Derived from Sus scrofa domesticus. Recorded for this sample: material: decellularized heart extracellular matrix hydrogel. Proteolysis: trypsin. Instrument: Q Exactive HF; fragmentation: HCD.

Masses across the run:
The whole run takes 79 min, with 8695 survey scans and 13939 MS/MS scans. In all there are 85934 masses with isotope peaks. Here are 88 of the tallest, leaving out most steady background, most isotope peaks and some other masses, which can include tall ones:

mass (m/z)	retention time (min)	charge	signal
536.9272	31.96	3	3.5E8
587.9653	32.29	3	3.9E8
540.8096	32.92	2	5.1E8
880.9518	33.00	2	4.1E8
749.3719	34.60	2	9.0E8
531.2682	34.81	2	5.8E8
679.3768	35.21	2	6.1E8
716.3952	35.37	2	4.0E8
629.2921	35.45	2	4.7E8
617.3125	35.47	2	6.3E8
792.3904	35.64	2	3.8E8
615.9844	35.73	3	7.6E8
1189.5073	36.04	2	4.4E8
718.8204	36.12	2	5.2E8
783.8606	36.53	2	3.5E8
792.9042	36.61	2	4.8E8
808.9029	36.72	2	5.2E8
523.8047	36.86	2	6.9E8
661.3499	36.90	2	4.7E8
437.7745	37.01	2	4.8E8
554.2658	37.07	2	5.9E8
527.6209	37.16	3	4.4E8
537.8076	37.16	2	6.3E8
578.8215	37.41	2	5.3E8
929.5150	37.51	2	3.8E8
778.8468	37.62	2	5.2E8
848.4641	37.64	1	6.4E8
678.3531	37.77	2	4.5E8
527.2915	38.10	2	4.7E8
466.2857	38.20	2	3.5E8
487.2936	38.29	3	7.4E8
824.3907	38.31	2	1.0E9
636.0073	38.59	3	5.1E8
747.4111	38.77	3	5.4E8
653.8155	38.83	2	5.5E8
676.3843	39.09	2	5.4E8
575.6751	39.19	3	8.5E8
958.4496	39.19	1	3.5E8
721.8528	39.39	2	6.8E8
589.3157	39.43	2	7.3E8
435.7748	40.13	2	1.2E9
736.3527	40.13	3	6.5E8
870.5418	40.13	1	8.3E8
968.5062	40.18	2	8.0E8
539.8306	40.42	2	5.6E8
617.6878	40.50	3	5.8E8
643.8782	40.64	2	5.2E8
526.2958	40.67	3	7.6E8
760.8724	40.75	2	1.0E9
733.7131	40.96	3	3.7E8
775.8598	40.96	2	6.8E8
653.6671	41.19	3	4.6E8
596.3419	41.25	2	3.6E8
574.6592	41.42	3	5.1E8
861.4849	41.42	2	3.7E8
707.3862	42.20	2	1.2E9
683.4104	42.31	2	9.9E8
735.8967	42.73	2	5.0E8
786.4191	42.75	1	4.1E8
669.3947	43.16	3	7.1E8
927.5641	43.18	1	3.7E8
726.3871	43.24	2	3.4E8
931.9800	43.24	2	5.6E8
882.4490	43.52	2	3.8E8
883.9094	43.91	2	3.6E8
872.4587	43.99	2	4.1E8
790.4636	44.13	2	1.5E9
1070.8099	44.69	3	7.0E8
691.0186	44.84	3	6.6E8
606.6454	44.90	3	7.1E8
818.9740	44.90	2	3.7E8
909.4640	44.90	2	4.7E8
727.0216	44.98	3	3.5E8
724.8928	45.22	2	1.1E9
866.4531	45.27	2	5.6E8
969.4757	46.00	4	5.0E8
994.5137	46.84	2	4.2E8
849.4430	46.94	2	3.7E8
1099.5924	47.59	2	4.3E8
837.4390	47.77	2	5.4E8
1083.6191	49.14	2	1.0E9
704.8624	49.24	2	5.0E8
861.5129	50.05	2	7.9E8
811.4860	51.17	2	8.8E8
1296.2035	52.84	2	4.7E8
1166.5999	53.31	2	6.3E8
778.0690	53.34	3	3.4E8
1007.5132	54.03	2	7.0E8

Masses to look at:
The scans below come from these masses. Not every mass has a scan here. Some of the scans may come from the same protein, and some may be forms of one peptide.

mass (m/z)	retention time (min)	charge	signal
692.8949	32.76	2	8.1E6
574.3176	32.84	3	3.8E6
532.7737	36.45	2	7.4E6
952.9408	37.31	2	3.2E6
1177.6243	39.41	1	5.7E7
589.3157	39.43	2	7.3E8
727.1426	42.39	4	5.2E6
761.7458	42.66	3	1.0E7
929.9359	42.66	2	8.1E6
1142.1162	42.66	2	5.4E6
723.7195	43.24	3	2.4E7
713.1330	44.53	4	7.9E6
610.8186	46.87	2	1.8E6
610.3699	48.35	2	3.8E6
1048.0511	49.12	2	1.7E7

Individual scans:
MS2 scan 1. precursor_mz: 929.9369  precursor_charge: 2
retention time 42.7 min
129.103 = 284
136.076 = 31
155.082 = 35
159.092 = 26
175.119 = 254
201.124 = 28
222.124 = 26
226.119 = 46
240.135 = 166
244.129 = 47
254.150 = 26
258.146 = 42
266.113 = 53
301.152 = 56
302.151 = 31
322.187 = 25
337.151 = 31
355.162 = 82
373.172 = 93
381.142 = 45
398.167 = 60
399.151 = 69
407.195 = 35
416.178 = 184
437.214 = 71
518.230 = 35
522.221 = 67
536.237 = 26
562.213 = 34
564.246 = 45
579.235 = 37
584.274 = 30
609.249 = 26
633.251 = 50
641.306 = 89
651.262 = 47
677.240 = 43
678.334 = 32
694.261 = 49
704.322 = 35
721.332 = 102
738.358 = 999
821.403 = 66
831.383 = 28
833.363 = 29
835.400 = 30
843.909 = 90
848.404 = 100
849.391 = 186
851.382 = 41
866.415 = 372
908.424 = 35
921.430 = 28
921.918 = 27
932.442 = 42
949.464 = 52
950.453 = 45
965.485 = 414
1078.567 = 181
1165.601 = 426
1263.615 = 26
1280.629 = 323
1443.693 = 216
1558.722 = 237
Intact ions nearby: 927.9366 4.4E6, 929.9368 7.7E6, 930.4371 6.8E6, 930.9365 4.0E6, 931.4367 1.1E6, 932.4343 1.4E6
Sequence: (carb)-EKDYDSLVQPGFFDR
Certainty: 0.90
Ions assigned: 136.076 [Imm-Y], 155.082 [int(PG)], 175.119 [y_1], 201.124 [int(SL)], 226.119 [int(QP)], 244.129 [int(KD)], 301.152 [b_2], 302.151 [int(PGF)], 398.167 [b_3-H2O], 399.151 [b_3-NH3], 407.195 [int(KDY)], 416.178 [b_3], 437.214 [y_3], 522.221 [int(KDYD)], 562.213 [b_4-NH3], 564.246 [int(PGFFD)], 579.235 [b_4], 641.306 [y_5], 677.240 [b_5-NH3], 694.261 [b_5], 721.332 [y_6-NH3], 738.358 [y_6], 835.400 [y_14-NH3²⁺], 843.909 [y_14²⁺], 848.404 [y_7-H2O], 849.391 [y_7-NH3], 866.415 [y_7], 921.430 [precursor-NH3²⁺], 965.485 [y_8], 1078.567 [y_9], 1165.601 [y_10], 1280.629 [y_11], 1443.693 [y_12], 1558.722 [y_13]

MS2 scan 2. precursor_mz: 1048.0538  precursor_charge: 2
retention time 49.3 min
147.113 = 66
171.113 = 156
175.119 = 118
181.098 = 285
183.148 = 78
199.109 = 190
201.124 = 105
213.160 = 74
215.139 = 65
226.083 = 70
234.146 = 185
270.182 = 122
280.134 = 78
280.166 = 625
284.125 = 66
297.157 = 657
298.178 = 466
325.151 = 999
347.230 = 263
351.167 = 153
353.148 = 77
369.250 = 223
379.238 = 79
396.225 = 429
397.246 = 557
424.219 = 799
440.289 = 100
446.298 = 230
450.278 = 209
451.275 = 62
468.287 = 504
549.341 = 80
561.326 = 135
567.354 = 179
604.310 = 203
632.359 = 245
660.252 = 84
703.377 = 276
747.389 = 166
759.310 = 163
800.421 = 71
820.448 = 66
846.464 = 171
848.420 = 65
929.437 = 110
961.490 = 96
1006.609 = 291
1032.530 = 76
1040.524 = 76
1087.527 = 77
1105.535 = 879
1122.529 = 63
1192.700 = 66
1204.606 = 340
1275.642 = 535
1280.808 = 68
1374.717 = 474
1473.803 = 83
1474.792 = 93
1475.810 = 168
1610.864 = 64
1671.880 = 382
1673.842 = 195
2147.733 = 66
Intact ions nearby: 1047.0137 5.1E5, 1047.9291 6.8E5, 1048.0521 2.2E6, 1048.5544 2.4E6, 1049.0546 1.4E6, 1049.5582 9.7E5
Sequence: (pyro)-QNVVPTVVAVGSDVDADVLSK
Certainty: 0.99
Ions assigned: 147.113 [y_1], 171.113 [int(VA)], 181.098 [int(PT-H2O)], 199.109 [int(PT)], 201.124 [int(TV)], 213.160 [int(VL)], 226.083 [b_2], 234.146 [y_2], 270.182 [int(VVA)], 280.166 [int(VPT-H2O)], 297.157 [a_3], 298.178 [int(VPT)], 325.151 [b_3], 347.230 [y_3], 369.250 [int(VVAV)], 396.225 [a_4], 397.246 [int(VVPT)], 424.219 [b_4], 446.298 [y_4], 561.326 [y_5], 567.354 [int(PTVVAV)], 604.310 [b_6-H2O], 632.359 [y_6], 703.377 [b_7-H2O], 747.389 [y_7], 820.448 [b_8], 846.464 [y_8], 961.490 [y_9], 1087.527 [y_11-H2O], 1105.535 [y_11], 1204.606 [y_12], 1275.642 [y_13], 1374.717 [y_14], 1473.803 [y_15], 1671.880 [y_17]

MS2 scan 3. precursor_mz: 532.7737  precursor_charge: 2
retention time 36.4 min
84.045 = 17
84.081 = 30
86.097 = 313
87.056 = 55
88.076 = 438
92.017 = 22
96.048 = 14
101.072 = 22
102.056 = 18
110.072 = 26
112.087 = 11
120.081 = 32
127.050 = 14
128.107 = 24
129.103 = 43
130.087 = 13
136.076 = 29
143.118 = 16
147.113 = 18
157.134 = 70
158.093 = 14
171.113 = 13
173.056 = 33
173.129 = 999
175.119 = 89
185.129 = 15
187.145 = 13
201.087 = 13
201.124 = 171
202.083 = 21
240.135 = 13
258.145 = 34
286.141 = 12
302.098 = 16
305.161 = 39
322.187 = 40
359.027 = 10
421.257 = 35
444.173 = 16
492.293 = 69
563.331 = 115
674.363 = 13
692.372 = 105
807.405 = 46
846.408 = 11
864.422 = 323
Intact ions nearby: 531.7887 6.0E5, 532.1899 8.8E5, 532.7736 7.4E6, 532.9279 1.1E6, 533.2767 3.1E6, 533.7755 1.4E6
Sequence: SLGDEAAVFR
Certainty: 0.99
Ions assigned: 84.045 [Imm-E-H2O], 86.097 [Imm-L/I], 102.056 [Imm-E], 112.087 [Imm-R-NH3], 120.081 [Imm-F], 143.118 [int(LG-CO)], 158.093 [y_1-NH3], 171.113 [int(LG)], 173.056 [int(GD)], 173.129 [a_2], 175.119 [y_1], 201.087 [int(EA)], 201.124 [b_2], 240.135 [b_3-H2O], 258.145 [b_3], 286.141 [int(LGD)], 302.098 [int(GDE)], 305.161 [y_2-NH3], 322.187 [y_2], 421.257 [y_3], 492.293 [y_4], 563.331 [y_5], 674.363 [y_6-H2O], 692.372 [y_6], 807.405 [y_7], 846.408 [y_8-H2O], 864.422 [y_8]

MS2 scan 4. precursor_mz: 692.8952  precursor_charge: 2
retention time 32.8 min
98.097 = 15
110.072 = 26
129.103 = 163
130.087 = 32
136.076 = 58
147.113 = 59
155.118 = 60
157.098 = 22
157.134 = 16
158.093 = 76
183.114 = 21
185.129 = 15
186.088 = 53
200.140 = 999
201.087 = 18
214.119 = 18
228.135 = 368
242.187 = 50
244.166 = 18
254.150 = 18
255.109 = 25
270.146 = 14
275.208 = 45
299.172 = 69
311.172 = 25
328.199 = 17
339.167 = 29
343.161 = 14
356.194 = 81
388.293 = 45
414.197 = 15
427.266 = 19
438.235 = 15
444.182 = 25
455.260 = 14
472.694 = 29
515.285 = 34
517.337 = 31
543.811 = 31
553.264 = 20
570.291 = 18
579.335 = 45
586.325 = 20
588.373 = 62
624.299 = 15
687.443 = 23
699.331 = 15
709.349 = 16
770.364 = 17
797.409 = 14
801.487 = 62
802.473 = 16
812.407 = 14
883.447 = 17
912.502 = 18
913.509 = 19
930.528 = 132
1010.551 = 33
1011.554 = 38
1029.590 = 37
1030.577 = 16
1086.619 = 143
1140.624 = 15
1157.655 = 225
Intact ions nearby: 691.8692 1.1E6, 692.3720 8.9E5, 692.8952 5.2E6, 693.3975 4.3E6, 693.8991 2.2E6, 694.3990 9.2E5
Sequence: (cam)-GLAGVENVAELKK
Certainty: 0.50
Close rivals: none of these 0.50
Ions assigned: 129.103 [y_1-H2O], 130.087 [y_1-NH3], 147.113 [y_1], 157.098 [int(GV)], 157.134 [int(LA-CO)], 185.129 [int(LA)], 200.140 [a_2], 201.087 [int(AE)], 214.119 [int(NV)], 228.135 [b_2], 242.187 [int(LK)], 275.208 [y_2], 299.172 [b_3], 328.199 [a_4], 343.161 [int(VEN)], 356.194 [b_4], 388.293 [y_3], 414.197 [int(ENVA)], 427.266 [a_5], 455.260 [b_5], 517.337 [y_4], 543.811 [y_10²⁺], 579.335 [y_11²⁺], 588.373 [y_5], 687.443 [y_6], 797.409 [b_8], 801.487 [y_7], 913.509 [y_8-NH3], 930.528 [y_8], 1029.590 [y_9], 1086.619 [y_10], 1140.624 [y_11-NH3], 1157.655 [y_11]

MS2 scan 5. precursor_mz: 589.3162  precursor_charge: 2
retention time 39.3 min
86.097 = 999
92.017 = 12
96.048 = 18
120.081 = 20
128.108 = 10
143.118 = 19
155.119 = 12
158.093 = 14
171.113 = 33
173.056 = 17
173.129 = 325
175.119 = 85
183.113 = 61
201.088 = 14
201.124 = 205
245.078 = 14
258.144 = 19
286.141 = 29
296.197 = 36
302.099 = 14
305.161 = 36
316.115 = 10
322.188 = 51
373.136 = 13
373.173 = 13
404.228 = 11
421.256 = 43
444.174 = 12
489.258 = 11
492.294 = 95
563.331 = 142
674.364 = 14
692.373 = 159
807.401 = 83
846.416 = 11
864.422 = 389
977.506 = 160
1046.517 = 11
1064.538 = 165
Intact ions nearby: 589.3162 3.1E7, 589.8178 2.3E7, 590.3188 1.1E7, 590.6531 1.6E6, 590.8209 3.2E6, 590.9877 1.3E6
Against scan 3, this peptide measures about 113.09 Da heavier. The peaks in common include scan 3's y_1, y_2, y_3, y_4, y_5, y_6, y_7 and y_8.
Sequence: ISLGDEAAVFR
Certainty: 0.99
Ions assigned: 86.097 [Imm-L/I], 120.081 [Imm-F], 143.118 [int(LG-CO)], 158.093 [y_1-NH3], 171.113 [int(LG)], 173.056 [int(GD)], 173.129 [a_2], 175.119 [y_1], 183.113 [b_2-H2O], 201.088 [int(EA)], 201.124 [b_2], 245.078 [int(DE)], 258.144 [int(SLG)], 286.141 [int(LGD)], 296.197 [b_3-H2O], 302.099 [int(GDE)], 305.161 [y_2-NH3], 316.115 [int(DEA)], 322.188 [y_2], 373.136 [int(GDEA)], 373.173 [int(SLGD)], 404.228 [y_3-NH3], 421.256 [y_3], 489.258 [y_9²⁺], 492.294 [y_4], 563.331 [y_5], 674.364 [y_6-H2O], 692.373 [y_6], 807.401 [y_7], 846.416 [y_8-H2O], 864.422 [y_8], 977.506 [y_9], 1064.538 [y_10]

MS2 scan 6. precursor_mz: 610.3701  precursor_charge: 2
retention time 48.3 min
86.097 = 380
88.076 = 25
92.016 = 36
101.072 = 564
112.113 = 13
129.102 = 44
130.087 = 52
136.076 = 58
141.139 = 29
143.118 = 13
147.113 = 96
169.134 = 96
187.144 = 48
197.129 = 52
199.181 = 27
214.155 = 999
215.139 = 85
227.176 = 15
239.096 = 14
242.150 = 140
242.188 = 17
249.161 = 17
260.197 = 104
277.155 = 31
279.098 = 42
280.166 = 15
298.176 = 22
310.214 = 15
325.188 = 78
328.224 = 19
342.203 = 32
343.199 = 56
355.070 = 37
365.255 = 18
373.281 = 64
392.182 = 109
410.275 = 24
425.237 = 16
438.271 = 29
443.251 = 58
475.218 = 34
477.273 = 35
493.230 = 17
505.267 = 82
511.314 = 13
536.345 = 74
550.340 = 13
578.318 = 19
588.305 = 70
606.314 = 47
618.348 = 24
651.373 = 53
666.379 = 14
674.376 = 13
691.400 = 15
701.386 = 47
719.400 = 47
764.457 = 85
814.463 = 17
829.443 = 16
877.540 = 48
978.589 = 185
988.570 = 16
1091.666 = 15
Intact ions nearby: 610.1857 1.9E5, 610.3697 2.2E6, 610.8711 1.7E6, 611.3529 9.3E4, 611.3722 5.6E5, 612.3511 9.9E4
Sequence: (cam)-ALTLLDYLIK
Certainty: 0.45
Close rivals: (cam)-ALTLLDYLLK 0.45
Ions assigned under the best match: 86.097 [Imm-L/I], 101.072 [a_1], 129.102 [y_1-H2O], 130.087 [y_1-NH3], 136.076 [Imm-Y], 147.113 [y_1], 187.144 [int(LT-CO)], 197.129 [int(LT-H2O)], 199.181 [int(LL-CO)], 214.155 [a_2], 215.139 [int(LT)], 227.176 [int(LL)], 242.150 [b_2], 242.188 [y_2-H2O], 249.161 [int(YL-CO)], 260.197 [y_2], 277.155 [int(YL)], 279.098 [int(DY)], 310.214 [int(LTL-H2O)], 325.188 [b_3-H2O], 328.224 [int(LTL)], 342.203 [int(LLD)], 343.199 [b_3], 373.281 [y_3], 392.182 [int(LDY)], 438.271 [b_4-H2O], 443.251 [int(TLLD)], 505.267 [int(LLDY)], 536.345 [y_4], 651.373 [y_5], 666.379 [b_6-H2O], 764.457 [y_6], 829.443 [b_7-H2O], 877.540 [y_7], 978.589 [y_8], 1091.666 [y_9]

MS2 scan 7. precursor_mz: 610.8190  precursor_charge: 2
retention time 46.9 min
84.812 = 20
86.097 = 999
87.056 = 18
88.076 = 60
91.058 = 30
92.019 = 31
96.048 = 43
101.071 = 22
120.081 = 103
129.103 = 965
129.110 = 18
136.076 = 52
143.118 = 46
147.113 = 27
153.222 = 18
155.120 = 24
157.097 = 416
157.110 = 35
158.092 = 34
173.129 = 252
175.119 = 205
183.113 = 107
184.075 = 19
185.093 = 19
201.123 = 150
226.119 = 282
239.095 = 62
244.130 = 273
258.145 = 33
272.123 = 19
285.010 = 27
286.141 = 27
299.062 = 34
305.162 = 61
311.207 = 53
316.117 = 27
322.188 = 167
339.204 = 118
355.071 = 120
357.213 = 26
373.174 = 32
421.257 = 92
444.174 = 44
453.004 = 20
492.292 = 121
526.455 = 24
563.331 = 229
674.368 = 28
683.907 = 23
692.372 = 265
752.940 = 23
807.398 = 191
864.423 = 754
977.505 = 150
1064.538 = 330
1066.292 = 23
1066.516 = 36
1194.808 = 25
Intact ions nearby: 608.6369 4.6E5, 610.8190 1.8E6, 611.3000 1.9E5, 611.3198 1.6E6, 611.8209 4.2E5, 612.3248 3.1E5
Relative to scan 5, this peptide measures about 43.01 Da heavier. The peaks in common include that scan's y_3, y_4, y_5, y_6, y_7, y_8, y_9 and y_10. Shifted by that mass: that scan's b_2 to 244.130.
Sequence: (carb)-ISLGDEAAVFR
Certainty: 0.90
Ions assigned: 86.097 [Imm-L/I], 120.081 [Imm-F], 129.103 [a_1], 157.097 [b_1], 157.110 [y_1-H2O], 158.092 [y_1-NH3], 173.129 [int(SL-CO)], 175.119 [y_1], 183.113 [int(SL-H2O)], 201.123 [int(SL)], 226.119 [b_2-H2O], 244.130 [b_2], 258.145 [int(SLG)], 272.123 [int(EAA)], 286.141 [int(LGD)], 305.162 [y_2-NH3], 316.117 [int(DEA)], 322.188 [y_2], 339.204 [b_3-H2O], 357.213 [b_3], 373.174 [int(SLGD)], 421.257 [y_3], 492.292 [y_4], 563.331 [y_5], 674.368 [y_6-H2O], 692.372 [y_6], 807.398 [y_7], 864.423 [y_8], 977.505 [y_9], 1064.538 [y_10]

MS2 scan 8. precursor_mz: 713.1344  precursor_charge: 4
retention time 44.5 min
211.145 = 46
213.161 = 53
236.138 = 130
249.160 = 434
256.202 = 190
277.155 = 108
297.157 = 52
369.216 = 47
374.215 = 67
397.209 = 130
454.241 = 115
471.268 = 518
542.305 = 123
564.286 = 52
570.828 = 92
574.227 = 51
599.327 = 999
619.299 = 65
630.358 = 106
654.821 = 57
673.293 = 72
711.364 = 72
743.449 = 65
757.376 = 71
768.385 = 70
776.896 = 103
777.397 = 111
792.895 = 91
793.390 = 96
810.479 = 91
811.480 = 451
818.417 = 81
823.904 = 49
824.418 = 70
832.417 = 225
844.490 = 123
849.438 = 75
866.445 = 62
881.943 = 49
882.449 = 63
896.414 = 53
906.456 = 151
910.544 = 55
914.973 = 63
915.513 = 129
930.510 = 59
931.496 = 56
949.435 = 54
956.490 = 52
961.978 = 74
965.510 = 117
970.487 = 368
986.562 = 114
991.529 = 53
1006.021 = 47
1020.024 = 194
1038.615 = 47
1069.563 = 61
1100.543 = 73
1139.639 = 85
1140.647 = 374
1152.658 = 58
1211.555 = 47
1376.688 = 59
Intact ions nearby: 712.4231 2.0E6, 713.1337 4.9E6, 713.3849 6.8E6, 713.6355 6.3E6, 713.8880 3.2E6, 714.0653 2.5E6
Sequence: YLN(deam)SFSHVGTGIVHAINQVVLGAPAGAR
Certainty: 0.85
Close rivals: none of these 0.15
Ions assigned: 213.161 [int(IV)], 236.138 [y_5²⁺], 249.160 [a_2], 277.155 [b_2], 297.157 [int(GAPA)], 374.215 [y_4], 454.241 [y_5-NH3], 471.268 [y_5], 542.305 [y_6], 599.327 [y_7], 757.376 [b_14²⁺], 792.895 [b_15²⁺], 793.390 [b_15²⁺ iso1], 811.480 [y_9], 849.438 [b_16²⁺], 906.456 [b_17²⁺], 910.544 [y_10], 949.435 [b_8], 961.978 [b_18-NH3²⁺], 970.487 [b_18²⁺], 1020.024 [b_19²⁺], 1038.615 [y_11], 1069.563 [b_20²⁺], 1152.658 [y_12], 1376.688 [b_13]

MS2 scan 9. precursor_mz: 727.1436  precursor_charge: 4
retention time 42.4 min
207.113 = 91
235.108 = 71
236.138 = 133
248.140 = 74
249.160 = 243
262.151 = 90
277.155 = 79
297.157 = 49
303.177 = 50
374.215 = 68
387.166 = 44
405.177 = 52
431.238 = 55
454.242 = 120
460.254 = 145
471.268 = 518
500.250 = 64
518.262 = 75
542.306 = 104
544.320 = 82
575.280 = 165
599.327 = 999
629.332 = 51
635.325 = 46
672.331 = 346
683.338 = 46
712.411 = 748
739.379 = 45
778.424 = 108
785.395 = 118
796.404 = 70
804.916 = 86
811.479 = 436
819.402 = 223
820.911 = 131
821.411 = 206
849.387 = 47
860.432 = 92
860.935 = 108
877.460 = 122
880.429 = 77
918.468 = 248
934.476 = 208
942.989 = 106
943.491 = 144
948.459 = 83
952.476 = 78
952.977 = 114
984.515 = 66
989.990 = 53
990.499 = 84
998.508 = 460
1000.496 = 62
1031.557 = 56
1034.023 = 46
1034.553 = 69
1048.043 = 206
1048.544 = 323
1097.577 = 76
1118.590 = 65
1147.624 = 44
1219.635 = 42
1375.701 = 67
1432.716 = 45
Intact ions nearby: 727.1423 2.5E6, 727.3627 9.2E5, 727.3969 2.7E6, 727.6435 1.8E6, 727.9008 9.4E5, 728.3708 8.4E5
Relative to scan 8, the neutral mass is about 56.04 Da heavier. Recurring here: scan 8's b_2, y_4, y_5, y_5²⁺, y_6, y_7 and y_9. Moved by the same mass, divided by the ion's charge: scan 8's b_14²⁺ to 785.395, b_15²⁺ to 820.911, b_16²⁺ to 877.460, b_17²⁺ to 934.476, b_18²⁺ to 998.508.
Sequence: YLNSFSHVGTGIVH(cam)AINQVVLGAPAGAR
Certainty: 0.70
Close rivals: none of these 0.30
Ions assigned: 207.113 [int(SF-CO)], 235.108 [int(SF)], 236.138 [y_5²⁺], 249.160 [a_2], 277.155 [b_2], 297.157 [int(GAPA)], 303.177 [y_3], 374.215 [y_4], 454.242 [y_5-NH3], 471.268 [y_5], 542.306 [y_6], 599.327 [y_7], 712.411 [y_8], 785.395 [b_14²⁺], 811.479 [y_9], 820.911 [b_15²⁺], 821.411 [b_15²⁺ iso1], 849.387 [b_7], 877.460 [b_16²⁺], 934.476 [b_17²⁺], 948.459 [b_8], 989.990 [b_18-NH3²⁺], 990.499 [b_18-NH3²⁺ iso1], 998.508 [b_18²⁺], 1048.043 [b_19²⁺], 1048.544 [b_19²⁺ iso1], 1097.577 [b_20²⁺], 1375.701 [b_13]

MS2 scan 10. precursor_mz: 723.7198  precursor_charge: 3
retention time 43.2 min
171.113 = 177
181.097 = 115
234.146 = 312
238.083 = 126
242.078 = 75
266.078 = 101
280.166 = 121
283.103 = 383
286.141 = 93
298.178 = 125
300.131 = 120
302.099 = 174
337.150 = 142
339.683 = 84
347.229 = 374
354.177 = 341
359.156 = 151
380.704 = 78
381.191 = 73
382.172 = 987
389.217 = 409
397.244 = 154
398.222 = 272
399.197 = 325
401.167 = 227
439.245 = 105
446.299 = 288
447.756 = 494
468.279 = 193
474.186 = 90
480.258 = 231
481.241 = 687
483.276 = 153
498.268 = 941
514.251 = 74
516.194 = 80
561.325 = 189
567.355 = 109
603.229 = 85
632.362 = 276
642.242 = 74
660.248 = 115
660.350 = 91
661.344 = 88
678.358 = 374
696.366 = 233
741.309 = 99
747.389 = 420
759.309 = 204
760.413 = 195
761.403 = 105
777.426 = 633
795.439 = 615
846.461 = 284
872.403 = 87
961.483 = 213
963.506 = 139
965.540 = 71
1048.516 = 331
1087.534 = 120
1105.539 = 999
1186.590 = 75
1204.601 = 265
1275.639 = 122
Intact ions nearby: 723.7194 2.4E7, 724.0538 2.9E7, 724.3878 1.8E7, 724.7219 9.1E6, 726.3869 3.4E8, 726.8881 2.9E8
Compared with scan 2, this peptide measures about 74.04 Da heavier. Shared peaks include scan 2's y_5, y_6, y_7, y_8, y_9, y_11, y_12 and y_13. Shifted by that mass: that scan's b_2 to 300.131, b_3 to 399.197, b_4 to 498.268.
Sequence: (cam)-QNVVPTVVAVGSDVDADVLSK
Certainty: 0.55
Close rivals: none of these 0.45
Ions assigned: 171.113 [int(VA)], 234.146 [y_2], 280.166 [int(VPT-H2O)], 283.103 [b_2-NH3], 286.141 [int(VDA)], 298.178 [int(VPT)], 300.131 [b_2], 302.099 [int(DAD)], 347.229 [y_3], 359.156 [int(VGSD)], 381.191 [b_3-H2O], 382.172 [b_3-NH3], 397.244 [int(VVPT)], 399.197 [b_3], 401.167 [int(DVDA)], 446.299 [y_4], 468.279 [int(PTVVA)], 480.258 [b_4-H2O], 481.241 [y_9²⁺], 498.268 [b_4], 561.325 [y_5], 632.362 [y_6], 678.358 [b_6-H2O], 696.366 [b_6], 747.389 [y_7], 777.426 [b_7-H2O], 795.439 [b_7], 846.461 [y_8], 961.483 [y_9], 965.540 [b_9], 1048.516 [y_10], 1087.534 [y_11-H2O], 1105.539 [y_11], 1186.590 [y_12-H2O], 1204.601 [y_12], 1275.639 [y_13]

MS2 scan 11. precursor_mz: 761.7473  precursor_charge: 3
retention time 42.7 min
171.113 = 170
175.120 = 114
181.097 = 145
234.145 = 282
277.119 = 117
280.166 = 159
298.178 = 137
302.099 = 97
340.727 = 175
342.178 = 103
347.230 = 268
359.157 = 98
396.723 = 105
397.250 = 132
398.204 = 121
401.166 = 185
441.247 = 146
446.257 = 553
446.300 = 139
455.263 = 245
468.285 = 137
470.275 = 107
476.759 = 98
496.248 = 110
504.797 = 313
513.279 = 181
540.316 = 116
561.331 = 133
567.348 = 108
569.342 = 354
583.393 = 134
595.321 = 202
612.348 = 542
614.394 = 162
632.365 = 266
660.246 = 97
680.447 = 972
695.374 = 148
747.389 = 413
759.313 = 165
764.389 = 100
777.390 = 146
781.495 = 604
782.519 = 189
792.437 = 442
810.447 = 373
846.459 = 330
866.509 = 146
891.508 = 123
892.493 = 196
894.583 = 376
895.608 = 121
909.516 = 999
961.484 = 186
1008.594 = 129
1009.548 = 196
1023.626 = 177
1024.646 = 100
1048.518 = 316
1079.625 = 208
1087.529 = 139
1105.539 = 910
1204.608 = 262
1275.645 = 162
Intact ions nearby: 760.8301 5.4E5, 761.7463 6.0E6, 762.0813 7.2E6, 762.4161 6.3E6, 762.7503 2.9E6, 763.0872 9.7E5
Compared with scan 2, this peptide measures about 188.13 Da heavier. The peaks in common include scan 2's y_5, y_6, y_7, y_8, y_9, y_11, y_12 and y_13. Shifted by that mass: scan 2's b_3 to 513.279 (b_4 here), b_4 to 612.348 (b_5 here), b_8 to 1008.594 (b_9 here).
Sequence: (carb)-KQNVVPTVVAVGSDVDADVLSK
Certainty: 0.90
Ions assigned: 171.113 [int(VA)], 234.145 [y_2], 280.166 [int(VPT-H2O)], 298.178 [int(VPT)], 302.099 [int(DAD)], 342.178 [int(QNV)], 347.230 [y_3], 359.157 [int(VGSD)], 396.723 [b_7-H2O²⁺], 401.166 [int(DVDA)], 441.247 [int(QNVV)], 446.257 [b_8-H2O²⁺], 446.300 [y_4], 455.263 [b_8²⁺], 468.285 [int(PTVVA)], 496.248 [b_4-NH3], 504.797 [b_9²⁺], 513.279 [b_4], 540.316 [b_10²⁺], 561.331 [y_5], 567.348 [int(PTVVAV)], 595.321 [b_5-NH3], 612.348 [b_5], 632.365 [y_6], 747.389 [y_7], 792.437 [b_7-H2O], 810.447 [b_7], 846.459 [y_8], 891.508 [b_8-H2O], 892.493 [b_8-NH3], 909.516 [b_8], 961.484 [y_9], 1008.594 [b_9], 1048.518 [y_10], 1079.625 [b_10], 1087.529 [y_11-H2O], 1105.539 [y_11], 1204.608 [y_12], 1275.645 [y_13]

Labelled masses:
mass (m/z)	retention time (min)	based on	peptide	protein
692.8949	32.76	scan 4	(cam)-GLAGVENVAELKK (uncertain)	Alpha-1,4 glucan phosphorylase (A0A8D2C2H4), if the peptide is right
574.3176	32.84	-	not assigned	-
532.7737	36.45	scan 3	SLGDEAAVFR	Collagen alpha-2(VI) chain (A0A480W6C8)
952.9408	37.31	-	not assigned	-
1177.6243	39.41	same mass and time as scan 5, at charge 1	ISLGDEAAVFR	Collagen alpha-2(VI) chain (A0A480W6C8)
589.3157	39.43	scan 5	ISLGDEAAVFR	Collagen alpha-2(VI) chain (A0A480W6C8)
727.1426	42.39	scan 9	YLNSFSHVGTGIVH(cam)AINQVVLGAPAGAR (uncertain)	Collagen alpha-2(VI) chain (A0A480W6C8), if the peptide is right
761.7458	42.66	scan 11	(carb)-KQNVVPTVVAVGSDVDADVLSK	Collagen alpha-2(VI) chain (A0A480W6C8)
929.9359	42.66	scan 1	(carb)-EKDYDSLVQPGFFDR	Collagen alpha-2(VI) chain (A0A480W6C8)
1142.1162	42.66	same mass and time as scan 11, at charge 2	(carb)-KQNVVPTVVAVGSDVDADVLSK	Collagen alpha-2(VI) chain (A0A480W6C8)
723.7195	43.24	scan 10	(cam)-QNVVPTVVAVGSDVDADVLSK (uncertain)	Collagen alpha-2(VI) chain (A0A480W6C8), if the peptide is right
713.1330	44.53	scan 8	YLN(deam)SFSHVGTGIVHAINQVVLGAPAGAR	Collagen alpha-2(VI) chain (A0A480W6C8)
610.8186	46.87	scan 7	(carb)-ISLGDEAAVFR	Collagen alpha-2(VI) chain (A0A480W6C8)
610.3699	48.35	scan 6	(cam)-ALTLLDYLIK (I or L uncertain)	EPN2
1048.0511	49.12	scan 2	(pyro)-QNVVPTVVAVGSDVDADVLSK	Collagen alpha-2(VI) chain (A0A480W6C8)

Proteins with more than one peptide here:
- Scans 1, 2, 3, 5, 7, 8 and 11: 6 peptides of Collagen alpha-2(VI) chain (A0A480W6C8). These scans cover residues 918-945 and 974-1021 of its 1027 residues. Scans 9 and 10 may belong here too.